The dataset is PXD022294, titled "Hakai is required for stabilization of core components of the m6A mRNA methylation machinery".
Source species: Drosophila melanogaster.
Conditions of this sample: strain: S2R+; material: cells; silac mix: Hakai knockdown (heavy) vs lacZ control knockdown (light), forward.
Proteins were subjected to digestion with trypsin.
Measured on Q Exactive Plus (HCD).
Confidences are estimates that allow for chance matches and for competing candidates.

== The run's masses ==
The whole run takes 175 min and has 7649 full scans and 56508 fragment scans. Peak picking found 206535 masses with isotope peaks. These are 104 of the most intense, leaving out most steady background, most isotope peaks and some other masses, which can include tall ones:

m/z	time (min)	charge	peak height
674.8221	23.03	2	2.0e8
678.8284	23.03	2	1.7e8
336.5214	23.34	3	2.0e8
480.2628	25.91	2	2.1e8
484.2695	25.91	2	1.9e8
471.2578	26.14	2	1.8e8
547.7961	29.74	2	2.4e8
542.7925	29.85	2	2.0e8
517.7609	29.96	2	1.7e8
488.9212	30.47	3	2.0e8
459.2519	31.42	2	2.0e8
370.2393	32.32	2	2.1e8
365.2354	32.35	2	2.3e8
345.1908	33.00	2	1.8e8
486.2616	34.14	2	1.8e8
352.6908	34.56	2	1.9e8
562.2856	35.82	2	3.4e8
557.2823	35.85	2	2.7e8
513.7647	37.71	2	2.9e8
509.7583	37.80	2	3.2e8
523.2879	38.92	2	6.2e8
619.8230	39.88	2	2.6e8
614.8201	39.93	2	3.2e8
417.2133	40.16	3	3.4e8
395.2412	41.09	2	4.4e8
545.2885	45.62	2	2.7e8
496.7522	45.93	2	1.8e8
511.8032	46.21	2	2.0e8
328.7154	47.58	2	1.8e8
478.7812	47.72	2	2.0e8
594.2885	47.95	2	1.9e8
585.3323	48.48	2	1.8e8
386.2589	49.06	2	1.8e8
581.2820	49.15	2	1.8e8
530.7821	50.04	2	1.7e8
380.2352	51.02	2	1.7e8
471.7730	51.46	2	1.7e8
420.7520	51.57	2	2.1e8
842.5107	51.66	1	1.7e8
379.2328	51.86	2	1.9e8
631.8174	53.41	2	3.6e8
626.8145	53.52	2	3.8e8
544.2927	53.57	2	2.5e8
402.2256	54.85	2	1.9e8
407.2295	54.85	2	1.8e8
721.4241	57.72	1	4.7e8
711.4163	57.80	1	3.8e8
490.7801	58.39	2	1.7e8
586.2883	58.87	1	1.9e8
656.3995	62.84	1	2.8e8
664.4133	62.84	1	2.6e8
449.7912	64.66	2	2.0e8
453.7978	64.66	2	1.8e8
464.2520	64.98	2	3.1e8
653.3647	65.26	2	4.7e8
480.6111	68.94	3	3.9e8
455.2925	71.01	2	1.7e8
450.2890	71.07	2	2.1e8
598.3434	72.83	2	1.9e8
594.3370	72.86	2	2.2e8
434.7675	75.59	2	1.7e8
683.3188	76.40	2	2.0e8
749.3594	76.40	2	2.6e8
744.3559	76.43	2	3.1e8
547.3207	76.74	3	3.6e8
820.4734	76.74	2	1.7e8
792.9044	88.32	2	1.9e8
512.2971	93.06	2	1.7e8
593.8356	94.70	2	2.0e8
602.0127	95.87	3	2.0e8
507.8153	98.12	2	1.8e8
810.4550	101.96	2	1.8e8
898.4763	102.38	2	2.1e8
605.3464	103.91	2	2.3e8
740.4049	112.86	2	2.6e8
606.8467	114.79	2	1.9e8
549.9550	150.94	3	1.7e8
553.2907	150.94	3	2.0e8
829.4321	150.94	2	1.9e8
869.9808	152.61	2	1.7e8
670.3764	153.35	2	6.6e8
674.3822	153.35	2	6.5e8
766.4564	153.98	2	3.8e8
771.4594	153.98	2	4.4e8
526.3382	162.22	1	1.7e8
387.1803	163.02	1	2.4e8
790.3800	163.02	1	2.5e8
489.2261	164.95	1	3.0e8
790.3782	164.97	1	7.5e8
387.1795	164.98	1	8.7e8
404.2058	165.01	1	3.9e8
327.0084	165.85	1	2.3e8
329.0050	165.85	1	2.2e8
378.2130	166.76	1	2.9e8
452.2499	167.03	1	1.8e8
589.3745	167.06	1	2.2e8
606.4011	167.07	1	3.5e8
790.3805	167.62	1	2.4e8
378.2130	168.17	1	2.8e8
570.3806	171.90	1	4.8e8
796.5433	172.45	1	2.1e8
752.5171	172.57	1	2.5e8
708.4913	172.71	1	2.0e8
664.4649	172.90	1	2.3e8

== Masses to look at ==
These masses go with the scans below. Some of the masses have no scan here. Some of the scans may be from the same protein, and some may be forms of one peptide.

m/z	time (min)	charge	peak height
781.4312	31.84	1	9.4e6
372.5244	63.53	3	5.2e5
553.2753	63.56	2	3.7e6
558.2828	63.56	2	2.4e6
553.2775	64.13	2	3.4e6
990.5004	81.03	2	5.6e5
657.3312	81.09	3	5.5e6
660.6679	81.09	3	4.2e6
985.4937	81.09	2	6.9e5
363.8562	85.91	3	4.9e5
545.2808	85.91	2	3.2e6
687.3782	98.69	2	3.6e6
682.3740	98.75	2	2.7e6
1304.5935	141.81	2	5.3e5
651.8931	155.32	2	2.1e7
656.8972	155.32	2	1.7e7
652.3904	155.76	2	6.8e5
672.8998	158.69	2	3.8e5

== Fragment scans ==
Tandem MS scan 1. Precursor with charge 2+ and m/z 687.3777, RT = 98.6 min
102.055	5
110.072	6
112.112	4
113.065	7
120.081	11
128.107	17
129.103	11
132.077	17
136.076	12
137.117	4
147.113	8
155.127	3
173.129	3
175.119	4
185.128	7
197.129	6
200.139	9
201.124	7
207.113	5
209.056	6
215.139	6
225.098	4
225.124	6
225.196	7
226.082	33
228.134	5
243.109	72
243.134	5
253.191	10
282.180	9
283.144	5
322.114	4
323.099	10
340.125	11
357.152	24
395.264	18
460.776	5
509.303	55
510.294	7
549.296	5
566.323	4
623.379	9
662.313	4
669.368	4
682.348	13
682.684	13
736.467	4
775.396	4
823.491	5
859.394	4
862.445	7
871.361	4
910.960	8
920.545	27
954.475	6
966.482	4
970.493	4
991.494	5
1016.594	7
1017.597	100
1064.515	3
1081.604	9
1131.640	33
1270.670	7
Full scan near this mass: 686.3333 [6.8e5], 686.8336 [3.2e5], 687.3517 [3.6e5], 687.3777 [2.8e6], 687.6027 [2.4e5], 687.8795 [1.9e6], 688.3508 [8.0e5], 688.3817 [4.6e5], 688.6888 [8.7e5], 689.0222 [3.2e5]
Peak assignments: y1 = 185.128, y2 = 282.180, y3 = 395.264, y4 = 510.294, y5 = 623.379, y6 = 736.467, y7 = 823.491, y8 = 920.545, y8^2+ = 460.776, y9 = 1017.597, y9^2+ = 509.303, y10 = 1131.640, y10^2+ = 566.323, b2 = 243.109, b3 = 357.152, b2-H2O = 225.098, b2-NH3 = 226.082, b3-NH3 = 340.125, internal SL-CO = 173.129, internal SL = 201.124
Proposed sequence: NQNPPSLLDLPR(+10)
Confidence: high
Lower-ranked matches: none close
Source protein: Zinc finger protein on ecdysone puffs (Pep, P41073)

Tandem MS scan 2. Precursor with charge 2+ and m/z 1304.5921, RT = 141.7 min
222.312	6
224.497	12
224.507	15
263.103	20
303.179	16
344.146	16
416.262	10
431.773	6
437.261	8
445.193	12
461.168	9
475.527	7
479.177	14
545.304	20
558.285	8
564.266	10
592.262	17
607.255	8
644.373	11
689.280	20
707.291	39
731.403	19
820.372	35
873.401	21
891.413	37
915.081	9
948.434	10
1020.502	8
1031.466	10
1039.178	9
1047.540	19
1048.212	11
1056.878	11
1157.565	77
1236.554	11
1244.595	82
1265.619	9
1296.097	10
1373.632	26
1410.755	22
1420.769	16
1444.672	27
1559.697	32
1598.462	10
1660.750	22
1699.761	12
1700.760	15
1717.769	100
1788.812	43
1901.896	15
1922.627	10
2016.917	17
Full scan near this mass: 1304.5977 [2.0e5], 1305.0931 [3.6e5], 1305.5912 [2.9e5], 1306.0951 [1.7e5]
Peak assignments: y2 = 303.179, y3 = 416.262, y4 = 545.304, y5 = 644.373, y6 = 731.403, y9 = 1157.565, y10 = 1244.595, y11 = 1373.632, y12 = 1444.672, y13 = 1559.697, y14 = 1660.750, y15 = 1717.769, y16 = 1788.812, y17 = 1901.896, y18 = 2016.917, b2 = 263.103, b4 = 479.177, b5 = 592.262, b6 = 707.291, b7 = 820.372, b8 = 891.413, b9 = 948.434, y15-H2O = 1699.761, y15-NH3 = 1700.760, b4-H2O = 461.168, b6-H2O = 689.280, b8-H2O = 873.401, b10-H2O = 1031.466, a5 = 564.266, internal DLD = 344.146, internal TDLD = 445.193
Proposed sequence: DFTDLDLAGTDAESPTC(nem)SVELQR
Confidence: high
Lower-ranked matches: none close
Source protein: Prolyl 3-hydroxylase sudestada1 (sud1, Q9I7H9)

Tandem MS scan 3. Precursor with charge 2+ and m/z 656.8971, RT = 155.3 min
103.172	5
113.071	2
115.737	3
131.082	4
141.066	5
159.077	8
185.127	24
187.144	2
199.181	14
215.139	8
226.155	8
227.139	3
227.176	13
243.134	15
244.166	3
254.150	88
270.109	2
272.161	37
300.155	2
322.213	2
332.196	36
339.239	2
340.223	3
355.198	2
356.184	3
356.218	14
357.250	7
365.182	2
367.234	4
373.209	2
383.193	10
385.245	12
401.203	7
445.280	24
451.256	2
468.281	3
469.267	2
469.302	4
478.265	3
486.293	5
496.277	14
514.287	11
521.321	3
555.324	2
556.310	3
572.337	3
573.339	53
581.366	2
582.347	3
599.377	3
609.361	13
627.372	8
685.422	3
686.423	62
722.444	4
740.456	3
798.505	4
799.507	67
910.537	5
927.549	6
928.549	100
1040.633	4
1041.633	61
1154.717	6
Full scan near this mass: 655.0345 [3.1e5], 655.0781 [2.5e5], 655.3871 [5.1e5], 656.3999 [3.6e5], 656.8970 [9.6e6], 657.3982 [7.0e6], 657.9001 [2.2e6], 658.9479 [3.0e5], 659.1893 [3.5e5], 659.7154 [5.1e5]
Peak assignments: y1 = 185.127, y2 = 332.196, y3 = 445.280, y4 = 573.339, y5 = 686.423, y6 = 799.507, y7 = 928.549, y8 = 1041.633, y8^2+ = 521.321, y9 = 1154.717, b2 = 159.077, b3 = 272.161, b4 = 385.245, b5 = 514.287, b6 = 627.372, b7 = 740.456, y4-H2O = 555.324, y4-NH3 = 556.310, y7-H2O = 910.537, b2-H2O = 141.066, b3-H2O = 254.150, b4-H2O = 367.234, b5-H2O = 496.277, b6-H2O = 609.361, b7-H2O = 722.444, a2 = 131.082, a3 = 244.166, a4 = 357.250, a5 = 486.293, a6 = 599.377, internal TI-CO = 187.144, internal IL-CO = 199.181, internal TI = 215.139, internal IL = 227.176, internal LE = 243.134, internal ILE = 356.218, internal ILEL = 469.302
Proposed sequence: GTILELLQLFR(+10)
Confidence: high
Lower-ranked matches: none close
Source protein: Prolyl 3-hydroxylase sudestada1 (sud1, Q9I7H9)

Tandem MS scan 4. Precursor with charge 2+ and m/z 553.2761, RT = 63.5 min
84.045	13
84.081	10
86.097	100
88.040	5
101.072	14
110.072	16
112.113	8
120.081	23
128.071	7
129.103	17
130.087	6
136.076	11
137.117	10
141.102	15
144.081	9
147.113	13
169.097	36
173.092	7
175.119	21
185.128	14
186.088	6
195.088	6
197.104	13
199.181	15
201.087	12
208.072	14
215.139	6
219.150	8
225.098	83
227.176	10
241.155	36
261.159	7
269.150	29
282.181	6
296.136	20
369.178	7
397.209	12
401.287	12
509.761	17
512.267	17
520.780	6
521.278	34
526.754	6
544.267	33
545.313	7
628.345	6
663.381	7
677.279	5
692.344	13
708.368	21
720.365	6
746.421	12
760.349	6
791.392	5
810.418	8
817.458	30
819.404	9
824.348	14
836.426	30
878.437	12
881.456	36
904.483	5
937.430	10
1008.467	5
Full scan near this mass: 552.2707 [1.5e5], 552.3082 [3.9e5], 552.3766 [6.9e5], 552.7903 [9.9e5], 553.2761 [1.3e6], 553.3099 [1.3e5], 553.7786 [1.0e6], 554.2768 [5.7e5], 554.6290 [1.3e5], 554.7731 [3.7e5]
Peak assignments: y1 = 175.119, y3 = 401.287, y5 = 663.381, y6 = 810.418, y7 = 881.456, y8^2+ = 509.761, b2 = 225.098, b3 = 296.136, y6-CH4SO = 746.421, y7-CH4SO = 817.458, a2 = 197.104, prec-CH4SO^2+ = 521.278, prec-H2O^2+ = 544.267, imm(L/I) = 86.097, imm(D) = 88.040, imm(H) = 110.072, imm(F) = 120.081
Proposed sequence: SHAM(ox)FDLLR
Confidence: high
Lower-ranked matches: none close
Source protein: Prolyl 3-hydroxylase sudestada1 (sud1, Q9I7H9)

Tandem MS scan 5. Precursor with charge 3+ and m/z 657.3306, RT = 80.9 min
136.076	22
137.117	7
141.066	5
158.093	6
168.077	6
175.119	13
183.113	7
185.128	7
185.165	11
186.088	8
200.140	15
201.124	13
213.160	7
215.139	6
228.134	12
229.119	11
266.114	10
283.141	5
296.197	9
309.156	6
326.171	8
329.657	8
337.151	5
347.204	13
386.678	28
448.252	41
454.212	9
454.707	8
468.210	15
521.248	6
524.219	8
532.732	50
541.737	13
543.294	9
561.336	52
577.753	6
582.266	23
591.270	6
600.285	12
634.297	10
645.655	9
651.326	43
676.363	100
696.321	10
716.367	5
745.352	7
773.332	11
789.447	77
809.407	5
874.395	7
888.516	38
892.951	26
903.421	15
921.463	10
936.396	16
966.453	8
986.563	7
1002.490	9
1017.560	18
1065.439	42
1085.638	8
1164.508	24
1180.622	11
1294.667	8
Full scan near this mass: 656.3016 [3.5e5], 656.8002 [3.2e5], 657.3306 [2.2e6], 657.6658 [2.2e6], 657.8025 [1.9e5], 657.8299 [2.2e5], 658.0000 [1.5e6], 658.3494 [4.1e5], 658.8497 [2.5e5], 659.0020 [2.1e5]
Peak assignments: y1 = 175.119, y3 = 347.204, y4 = 448.252, y5 = 561.336, y6 = 676.363, y7 = 789.447, y8 = 888.516, y9 = 1017.560, y10 = 1180.622, y11 = 1294.667, y12^2+ = 716.367, y16^2+ = 892.951, y17^2+ = 921.463, b2 = 186.088, b3 = 283.141, b10^2+ = 541.737, b11^2+ = 591.270, b2-H2O = 168.077, b3-NH3 = 266.114, b4-NH3 = 337.151, b6-H2O = 521.248, b7-H2O^2+ = 329.657, b8-NH3 = 773.332, b8-H2O^2+ = 386.678, b9-NH3 = 936.396, b9-H2O^2+ = 468.210, b10-NH3 = 1065.439, b10-H2O^2+ = 532.732, b11-NH3 = 1164.508, b11-H2O^2+ = 582.266, b13-H2O^2+ = 696.321, a2 = 158.093, prec-H2O^3+ = 651.326, internal VL-CO = 185.165, internal EV-CO = 201.124, internal VL = 213.160, internal LT = 215.139, internal EV = 229.119, imm(Y) = 136.076
Proposed sequence: QGPANAHNYEVLDLTTAR
Confidence: high
Lower-ranked matches: none close
Source protein: Prolyl 3-hydroxylase sudestada1 (sud1, Q9I7H9)

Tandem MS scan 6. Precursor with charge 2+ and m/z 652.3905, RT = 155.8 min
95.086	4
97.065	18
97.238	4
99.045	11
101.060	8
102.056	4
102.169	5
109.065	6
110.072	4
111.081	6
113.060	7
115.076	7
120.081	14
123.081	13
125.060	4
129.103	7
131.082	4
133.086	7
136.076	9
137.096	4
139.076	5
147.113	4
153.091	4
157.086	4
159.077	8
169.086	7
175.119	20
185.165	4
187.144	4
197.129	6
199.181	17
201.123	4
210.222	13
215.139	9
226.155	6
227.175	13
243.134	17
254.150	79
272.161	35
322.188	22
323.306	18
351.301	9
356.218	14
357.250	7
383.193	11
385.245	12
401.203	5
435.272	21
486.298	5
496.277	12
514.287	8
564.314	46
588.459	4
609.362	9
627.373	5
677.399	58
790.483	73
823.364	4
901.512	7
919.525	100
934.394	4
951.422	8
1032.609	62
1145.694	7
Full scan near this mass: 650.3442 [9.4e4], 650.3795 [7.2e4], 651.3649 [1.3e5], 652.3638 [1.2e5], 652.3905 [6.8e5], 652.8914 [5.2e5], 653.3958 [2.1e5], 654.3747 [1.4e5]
Relative to scan 3, the neutral mass is about 9.01 Da lighter. The peaks in common include that scan's b2, b3, b4, b5 and b6. Shifted by that mass: that scan's y4 to 564.314, y5 to 677.399, y6 to 790.483, y7 to 919.525, y8 to 1032.609.
Peak assignments: y1 = 175.119, y2 = 322.188, y3 = 435.272, y4 = 564.314, y5 = 677.399, y6 = 790.483, y7 = 919.525, y8 = 1032.609, y9 = 1145.694, b2 = 159.077, b3 = 272.161, b4 = 385.245, b5 = 514.287, b6 = 627.373, y7-H2O = 901.512, b3-H2O = 254.150, b5-H2O = 496.277, b6-H2O = 609.362, a2 = 131.082, a4 = 357.250, internal TI-CO = 187.144, internal TI-H2O = 197.129, internal IL-CO = 199.181, internal TI = 215.139, internal IL = 227.175, internal LE = 243.134, internal ILE = 356.218, imm(E) = 102.056, imm(F) = 120.081
Proposed sequence: GTILELLQ(deam)LFR
Confidence: fairly high
Lower-ranked matches: none close
Source protein: Prolyl 3-hydroxylase sudestada1 (sud1, Q9I7H9)

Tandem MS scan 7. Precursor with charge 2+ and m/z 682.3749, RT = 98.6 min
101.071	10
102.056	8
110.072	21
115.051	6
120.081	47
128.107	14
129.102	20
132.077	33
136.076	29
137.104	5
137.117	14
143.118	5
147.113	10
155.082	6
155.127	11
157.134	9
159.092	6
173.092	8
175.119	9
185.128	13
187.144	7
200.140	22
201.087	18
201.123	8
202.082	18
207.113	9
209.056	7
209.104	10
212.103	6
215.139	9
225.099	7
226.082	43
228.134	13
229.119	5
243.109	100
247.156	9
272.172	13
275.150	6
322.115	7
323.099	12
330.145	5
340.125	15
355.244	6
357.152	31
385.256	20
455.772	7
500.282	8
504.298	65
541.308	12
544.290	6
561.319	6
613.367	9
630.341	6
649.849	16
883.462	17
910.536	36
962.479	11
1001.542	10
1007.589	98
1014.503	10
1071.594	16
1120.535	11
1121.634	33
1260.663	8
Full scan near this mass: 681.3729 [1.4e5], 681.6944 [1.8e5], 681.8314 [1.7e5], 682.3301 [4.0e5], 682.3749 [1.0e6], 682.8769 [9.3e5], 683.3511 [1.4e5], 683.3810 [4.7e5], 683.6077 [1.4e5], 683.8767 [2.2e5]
Compared with scan 1, this peptide measures about 10.01 Da lighter. Shared peaks include scan 1's b2 and b3. Shifted by that mass: scan 1's y1 to 175.119, y2 to 272.172, y3 to 385.256, y4 to 500.282, y5 to 613.367.
Peak assignments: y1 = 175.119, y2 = 272.172, y3 = 385.256, y4 = 500.282, y5 = 613.367, y8 = 910.536, y8^2+ = 455.772, y9 = 1007.589, y9^2+ = 504.298, y10 = 1121.634, y10^2+ = 561.319, b2 = 243.109, b3 = 357.152, b2-H2O = 225.099, b2-NH3 = 226.082, b3-NH3 = 340.125, internal SL = 201.123, internal NP = 212.103, internal LD = 229.119, imm(Q) = 101.071
Proposed sequence: NQNPPSLLDLPR
Confidence: high
Lower-ranked matches: none close
Source protein: Zinc finger protein on ecdysone puffs (Pep, P41073)

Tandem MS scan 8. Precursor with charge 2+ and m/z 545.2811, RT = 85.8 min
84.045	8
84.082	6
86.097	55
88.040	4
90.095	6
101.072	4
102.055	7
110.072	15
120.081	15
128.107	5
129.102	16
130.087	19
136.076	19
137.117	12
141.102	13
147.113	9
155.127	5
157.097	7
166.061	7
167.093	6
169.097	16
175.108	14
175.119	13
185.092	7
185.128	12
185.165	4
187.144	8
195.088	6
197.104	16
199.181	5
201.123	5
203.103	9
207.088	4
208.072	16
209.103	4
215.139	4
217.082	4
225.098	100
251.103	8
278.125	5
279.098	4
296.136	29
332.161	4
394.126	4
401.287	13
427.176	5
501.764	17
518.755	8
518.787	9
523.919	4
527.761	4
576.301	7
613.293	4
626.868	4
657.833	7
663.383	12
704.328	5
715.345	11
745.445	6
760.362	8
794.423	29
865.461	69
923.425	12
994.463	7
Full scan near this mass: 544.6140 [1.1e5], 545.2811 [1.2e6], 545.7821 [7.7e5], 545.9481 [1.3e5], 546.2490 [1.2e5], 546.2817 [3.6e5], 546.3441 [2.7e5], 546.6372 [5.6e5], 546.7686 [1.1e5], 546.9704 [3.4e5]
Against scan 4, this peptide measures about 15.99 Da lighter. Recurring here: that scan's b2, b3, y1, y3 and y5. Moved by the same mass, divided by the ion's charge: that scan's y6 to 794.423, y7 to 865.461, y8^2+ to 501.764.
Peak assignments: y1 = 175.119, y3 = 401.287, y5 = 663.383, y6 = 794.423, y7 = 865.461, y8^2+ = 501.764, b2 = 225.098, b3 = 296.136, b4 = 427.176, b2-H2O = 207.088, b3-H2O = 278.125, a2 = 197.104, internal HA = 209.103, imm(L/I) = 86.097, imm(D) = 88.040, imm(H) = 110.072, imm(F) = 120.081
Proposed sequence: SHAMFDLLR
Confidence: high
Lower-ranked matches: none close
Source protein: Prolyl 3-hydroxylase sudestada1 (sud1, Q9I7H9)

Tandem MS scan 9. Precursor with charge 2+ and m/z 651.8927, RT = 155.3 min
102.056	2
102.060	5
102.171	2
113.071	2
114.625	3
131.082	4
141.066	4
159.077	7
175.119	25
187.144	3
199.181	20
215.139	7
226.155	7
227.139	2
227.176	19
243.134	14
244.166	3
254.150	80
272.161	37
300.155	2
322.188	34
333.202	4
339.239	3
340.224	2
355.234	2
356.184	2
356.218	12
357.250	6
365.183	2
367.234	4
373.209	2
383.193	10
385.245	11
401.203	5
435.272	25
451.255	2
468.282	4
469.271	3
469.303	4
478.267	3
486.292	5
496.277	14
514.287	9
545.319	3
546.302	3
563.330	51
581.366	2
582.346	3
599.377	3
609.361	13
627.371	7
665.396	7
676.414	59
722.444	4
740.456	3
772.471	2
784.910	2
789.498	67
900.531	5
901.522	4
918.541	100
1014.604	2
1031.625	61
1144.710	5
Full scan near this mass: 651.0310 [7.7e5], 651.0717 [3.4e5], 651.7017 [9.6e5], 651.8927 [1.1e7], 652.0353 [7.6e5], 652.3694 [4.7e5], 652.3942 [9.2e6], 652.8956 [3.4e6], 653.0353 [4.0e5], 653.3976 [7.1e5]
Compared with scan 6, this peptide measures about 1.00 Da lighter. Shared peaks include scan 6's b2, b3, b4, b5, b6, y1, y2 and y3. Shifted by that mass: that scan's y4 to 563.330, y5 to 676.414, y6 to 789.498, y7 to 918.541, y8 to 1031.625.
Peak assignments: y1 = 175.119, y2 = 322.188, y3 = 435.272, y4 = 563.330, y5 = 676.414, y6 = 789.498, y7 = 918.541, y8 = 1031.625, y9 = 1144.710, b2 = 159.077, b3 = 272.161, b4 = 385.245, b5 = 514.287, b6 = 627.371, b7 = 740.456, y4-H2O = 545.319, y4-NH3 = 546.302, y6-NH3 = 772.471, y7-H2O = 900.531, y7-NH3 = 901.522, y8-NH3 = 1014.604, b2-H2O = 141.066, b3-H2O = 254.150, b4-H2O = 367.234, b5-H2O = 496.277, b6-H2O = 609.361, b7-H2O = 722.444, a2 = 131.082, a3 = 244.166, a4 = 357.250, a5 = 486.292, a6 = 599.377, internal TI-CO = 187.144, internal IL-CO = 199.181, internal TI = 215.139, internal IL = 227.176, internal LE = 243.134, internal LLQ = 355.234, internal ILE = 356.218, internal ILEL = 469.303, imm(E) = 102.056
Proposed sequence: GTILELLQLFR
Confidence: high
Lower-ranked matches: none close
Source protein: Prolyl 3-hydroxylase sudestada1 (sud1, Q9I7H9)

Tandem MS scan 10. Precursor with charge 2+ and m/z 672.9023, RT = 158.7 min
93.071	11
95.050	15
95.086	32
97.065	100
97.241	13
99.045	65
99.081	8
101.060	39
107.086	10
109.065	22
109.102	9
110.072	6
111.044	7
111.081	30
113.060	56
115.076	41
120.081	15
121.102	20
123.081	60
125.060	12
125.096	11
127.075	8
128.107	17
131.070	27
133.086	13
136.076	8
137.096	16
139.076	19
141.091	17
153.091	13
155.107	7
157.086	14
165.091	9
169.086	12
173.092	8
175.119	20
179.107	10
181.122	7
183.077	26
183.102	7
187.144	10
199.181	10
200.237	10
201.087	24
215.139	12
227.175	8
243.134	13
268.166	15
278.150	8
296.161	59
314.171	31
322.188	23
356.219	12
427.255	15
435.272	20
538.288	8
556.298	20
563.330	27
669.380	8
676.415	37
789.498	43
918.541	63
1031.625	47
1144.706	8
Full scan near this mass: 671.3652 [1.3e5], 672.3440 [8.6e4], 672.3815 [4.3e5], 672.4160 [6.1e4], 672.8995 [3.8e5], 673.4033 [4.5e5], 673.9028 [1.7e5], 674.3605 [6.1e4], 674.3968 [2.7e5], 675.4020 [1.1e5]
Relative to scan 9, this peptide measures about 42.02 Da heavier. Shared peaks include that scan's y2, y3, y4, y5, y6, y7, y8 and y9. Moved by the same mass: scan 9's b3 to 314.171, b4 to 427.255, b5 to 556.298, b6 to 669.380.
Peak assignments: y1 = 175.119, y2 = 322.188, y3 = 435.272, y4 = 563.330, y5 = 676.415, y6 = 789.498, y7 = 918.541, y8 = 1031.625, y9 = 1144.706, b2 = 201.087, b3 = 314.171, b4 = 427.255, b5 = 556.298, b6 = 669.380, b2-H2O = 183.077, b3-H2O = 296.161, b5-H2O = 538.288, a2 = 173.092, internal ILE = 356.219, imm(F) = 120.081
Proposed sequence: (ac)-GTILELLQLFR
Confidence: medium
Lower-ranked matches: none close
Source protein: Prolyl 3-hydroxylase sudestada1 (sud1, Q9I7H9), if the peptide is right

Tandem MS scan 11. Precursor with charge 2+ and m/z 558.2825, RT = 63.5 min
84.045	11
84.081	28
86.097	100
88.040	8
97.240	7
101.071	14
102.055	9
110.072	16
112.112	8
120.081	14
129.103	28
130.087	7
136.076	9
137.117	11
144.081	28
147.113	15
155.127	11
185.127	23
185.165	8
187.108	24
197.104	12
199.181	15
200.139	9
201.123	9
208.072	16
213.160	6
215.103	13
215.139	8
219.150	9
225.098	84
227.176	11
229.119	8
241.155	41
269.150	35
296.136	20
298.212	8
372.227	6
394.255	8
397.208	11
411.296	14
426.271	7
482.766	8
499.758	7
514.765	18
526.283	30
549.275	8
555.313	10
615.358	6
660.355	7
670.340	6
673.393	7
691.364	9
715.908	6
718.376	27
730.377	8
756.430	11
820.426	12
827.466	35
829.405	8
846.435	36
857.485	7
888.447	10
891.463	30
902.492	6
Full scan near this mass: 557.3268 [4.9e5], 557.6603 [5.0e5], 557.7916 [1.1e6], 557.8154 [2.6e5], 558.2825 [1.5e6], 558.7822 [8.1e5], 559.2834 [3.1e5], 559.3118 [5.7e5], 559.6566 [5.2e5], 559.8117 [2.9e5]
Against scan 4, the neutral mass is about 10.01 Da heavier. The peaks in common include scan 4's b2 and b3. Moved by the same mass: scan 4's y1 to 185.127, y3 to 411.296, y5 to 673.393, y6 to 820.426, y7 to 891.463.
Peak assignments: y1 = 185.127, y2 = 298.212, y3 = 411.296, y5 = 673.393, y6 = 820.426, y7 = 891.463, y8^2+ = 514.765, b2 = 225.098, b3 = 296.136, y6-CH4SO = 756.430, y7-CH4SO = 827.466, y8-CH4SO^2+ = 482.766, a2 = 197.104, prec-CH4SO^2+ = 526.283, prec-H2O^2+ = 549.275, imm(L/I) = 86.097, imm(D) = 88.040, imm(H) = 110.072, imm(F) = 120.081
Proposed sequence: SHAM(ox)FDLLR(+10)
Confidence: high
Lower-ranked matches: none close
Source protein: Prolyl 3-hydroxylase sudestada1 (sud1, Q9I7H9)

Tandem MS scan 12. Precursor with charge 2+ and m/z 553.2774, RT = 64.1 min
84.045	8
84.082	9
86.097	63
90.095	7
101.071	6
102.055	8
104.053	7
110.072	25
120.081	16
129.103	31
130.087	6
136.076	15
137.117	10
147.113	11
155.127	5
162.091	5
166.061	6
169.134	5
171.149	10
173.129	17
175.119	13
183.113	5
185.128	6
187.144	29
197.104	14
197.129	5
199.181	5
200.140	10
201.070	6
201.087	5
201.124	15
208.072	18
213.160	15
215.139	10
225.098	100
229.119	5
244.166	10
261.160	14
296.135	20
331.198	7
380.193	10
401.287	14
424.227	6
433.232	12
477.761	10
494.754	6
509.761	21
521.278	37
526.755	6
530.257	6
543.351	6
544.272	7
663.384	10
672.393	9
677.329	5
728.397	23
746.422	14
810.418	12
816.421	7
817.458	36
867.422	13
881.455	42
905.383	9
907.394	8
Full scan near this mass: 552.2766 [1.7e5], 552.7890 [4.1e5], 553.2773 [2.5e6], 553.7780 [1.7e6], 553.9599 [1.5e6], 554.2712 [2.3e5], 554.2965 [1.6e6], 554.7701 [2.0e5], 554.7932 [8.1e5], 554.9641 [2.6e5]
Same precursor as scan 4. The peaks in common include scan 4's b2, b3, y1, y3, y5, y6, y7 and y8^2+.
Peak assignments: y1 = 175.119, y3 = 401.287, y5 = 663.384, y6 = 810.418, y7 = 881.455, y8^2+ = 509.761, b2 = 225.098, b3 = 296.135, y6-CH4SO = 746.422, y7-CH4SO = 817.458, y8-CH4SO^2+ = 477.761, a2 = 197.104, prec-CH4SO^2+ = 521.278, prec-H2O^2+ = 544.272, imm(L/I) = 86.097, imm(M) = 104.053, imm(H) = 110.072, imm(F) = 120.081
Proposed sequence: SHAM(ox)FDLLR
Confidence: high
Lower-ranked matches: none close
Source protein: Prolyl 3-hydroxylase sudestada1 (sud1, Q9I7H9)

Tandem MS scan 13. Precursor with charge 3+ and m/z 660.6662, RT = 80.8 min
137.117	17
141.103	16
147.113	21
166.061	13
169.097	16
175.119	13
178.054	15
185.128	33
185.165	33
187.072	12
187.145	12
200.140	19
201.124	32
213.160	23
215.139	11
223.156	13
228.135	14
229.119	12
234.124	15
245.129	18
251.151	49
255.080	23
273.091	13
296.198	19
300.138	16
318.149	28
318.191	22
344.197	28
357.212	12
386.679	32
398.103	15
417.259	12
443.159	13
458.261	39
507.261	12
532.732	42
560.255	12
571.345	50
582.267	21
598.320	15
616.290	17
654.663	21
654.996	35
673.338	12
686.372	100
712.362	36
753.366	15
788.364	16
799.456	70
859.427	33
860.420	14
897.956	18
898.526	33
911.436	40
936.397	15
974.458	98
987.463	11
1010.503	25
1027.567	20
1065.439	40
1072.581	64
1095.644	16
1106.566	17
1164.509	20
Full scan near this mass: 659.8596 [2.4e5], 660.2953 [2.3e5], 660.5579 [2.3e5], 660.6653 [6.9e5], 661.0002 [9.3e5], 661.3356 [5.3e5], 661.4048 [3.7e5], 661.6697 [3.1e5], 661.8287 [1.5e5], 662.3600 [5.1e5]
Against scan 5, the neutral mass is about 10.01 Da heavier. Moved by the same mass: that scan's y1 to 185.128, y3 to 357.212, y4 to 458.261, y5 to 571.345, y6 to 686.372.
Peak assignments: y1 = 185.128, y3 = 357.212, y4 = 458.261, y5 = 571.345, y6 = 686.372, y7 = 799.456, y8 = 898.526, y9 = 1027.567, y16^2+ = 897.956, y12-H2O^2+ = 712.362, b8-H2O^2+ = 386.679, b9-NH3 = 936.397, b10-NH3 = 1065.439, b10-H2O^2+ = 532.732, b11-NH3 = 1164.509, b11-H2O^2+ = 582.267, prec-H2O^3+ = 654.663, prec-NH3^3+ = 654.996, internal PA-CO = 141.103, internal PA = 169.097, internal VL-CO = 185.165, internal LT-CO = 187.145, internal EV-CO = 201.124, internal VL = 213.160, internal LT = 215.139, internal EV = 229.119
Proposed sequence: QGPANAHNYEVLDLTTAR(+10)
Confidence: high
Lower-ranked matches: none close
Source protein: Prolyl 3-hydroxylase sudestada1 (sud1, Q9I7H9)

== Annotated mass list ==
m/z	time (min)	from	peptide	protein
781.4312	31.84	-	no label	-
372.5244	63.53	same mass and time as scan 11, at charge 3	SHAM(ox)FDLLR(+10)	sud1
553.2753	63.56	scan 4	SHAM(ox)FDLLR	sud1
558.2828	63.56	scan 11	SHAM(ox)FDLLR(+10)	sud1
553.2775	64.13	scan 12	SHAM(ox)FDLLR	sud1
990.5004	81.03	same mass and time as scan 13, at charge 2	QGPANAHNYEVLDLTTAR(+10)	sud1
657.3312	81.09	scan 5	QGPANAHNYEVLDLTTAR	sud1
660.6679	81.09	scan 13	QGPANAHNYEVLDLTTAR(+10)	sud1
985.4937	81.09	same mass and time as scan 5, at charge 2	QGPANAHNYEVLDLTTAR	sud1
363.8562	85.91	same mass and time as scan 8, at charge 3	SHAMFDLLR	sud1
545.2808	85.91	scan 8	SHAMFDLLR	sud1
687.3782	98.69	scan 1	NQNPPSLLDLPR(+10)	Pep
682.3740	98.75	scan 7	NQNPPSLLDLPR	Pep
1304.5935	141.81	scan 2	DFTDLDLAGTDAESPTC(nem)SVELQR	sud1
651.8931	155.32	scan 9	GTILELLQLFR	sud1
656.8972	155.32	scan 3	GTILELLQLFR(+10)	sud1
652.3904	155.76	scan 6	GTILELLQ(deam)LFR	sud1
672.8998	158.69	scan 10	(ac)-GTILELLQLFR (uncertain)	sud1, if the peptide is right

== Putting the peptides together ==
- Scans 2, 3, 4, 5, 6, 8, 9, 11, 12 and 13: 4 peptides of Prolyl 3-hydroxylase sudestada1 (sud1, Q9I7H9). These scans cover residues 362-422 of its 536 residues. Scan 10 may belong here too.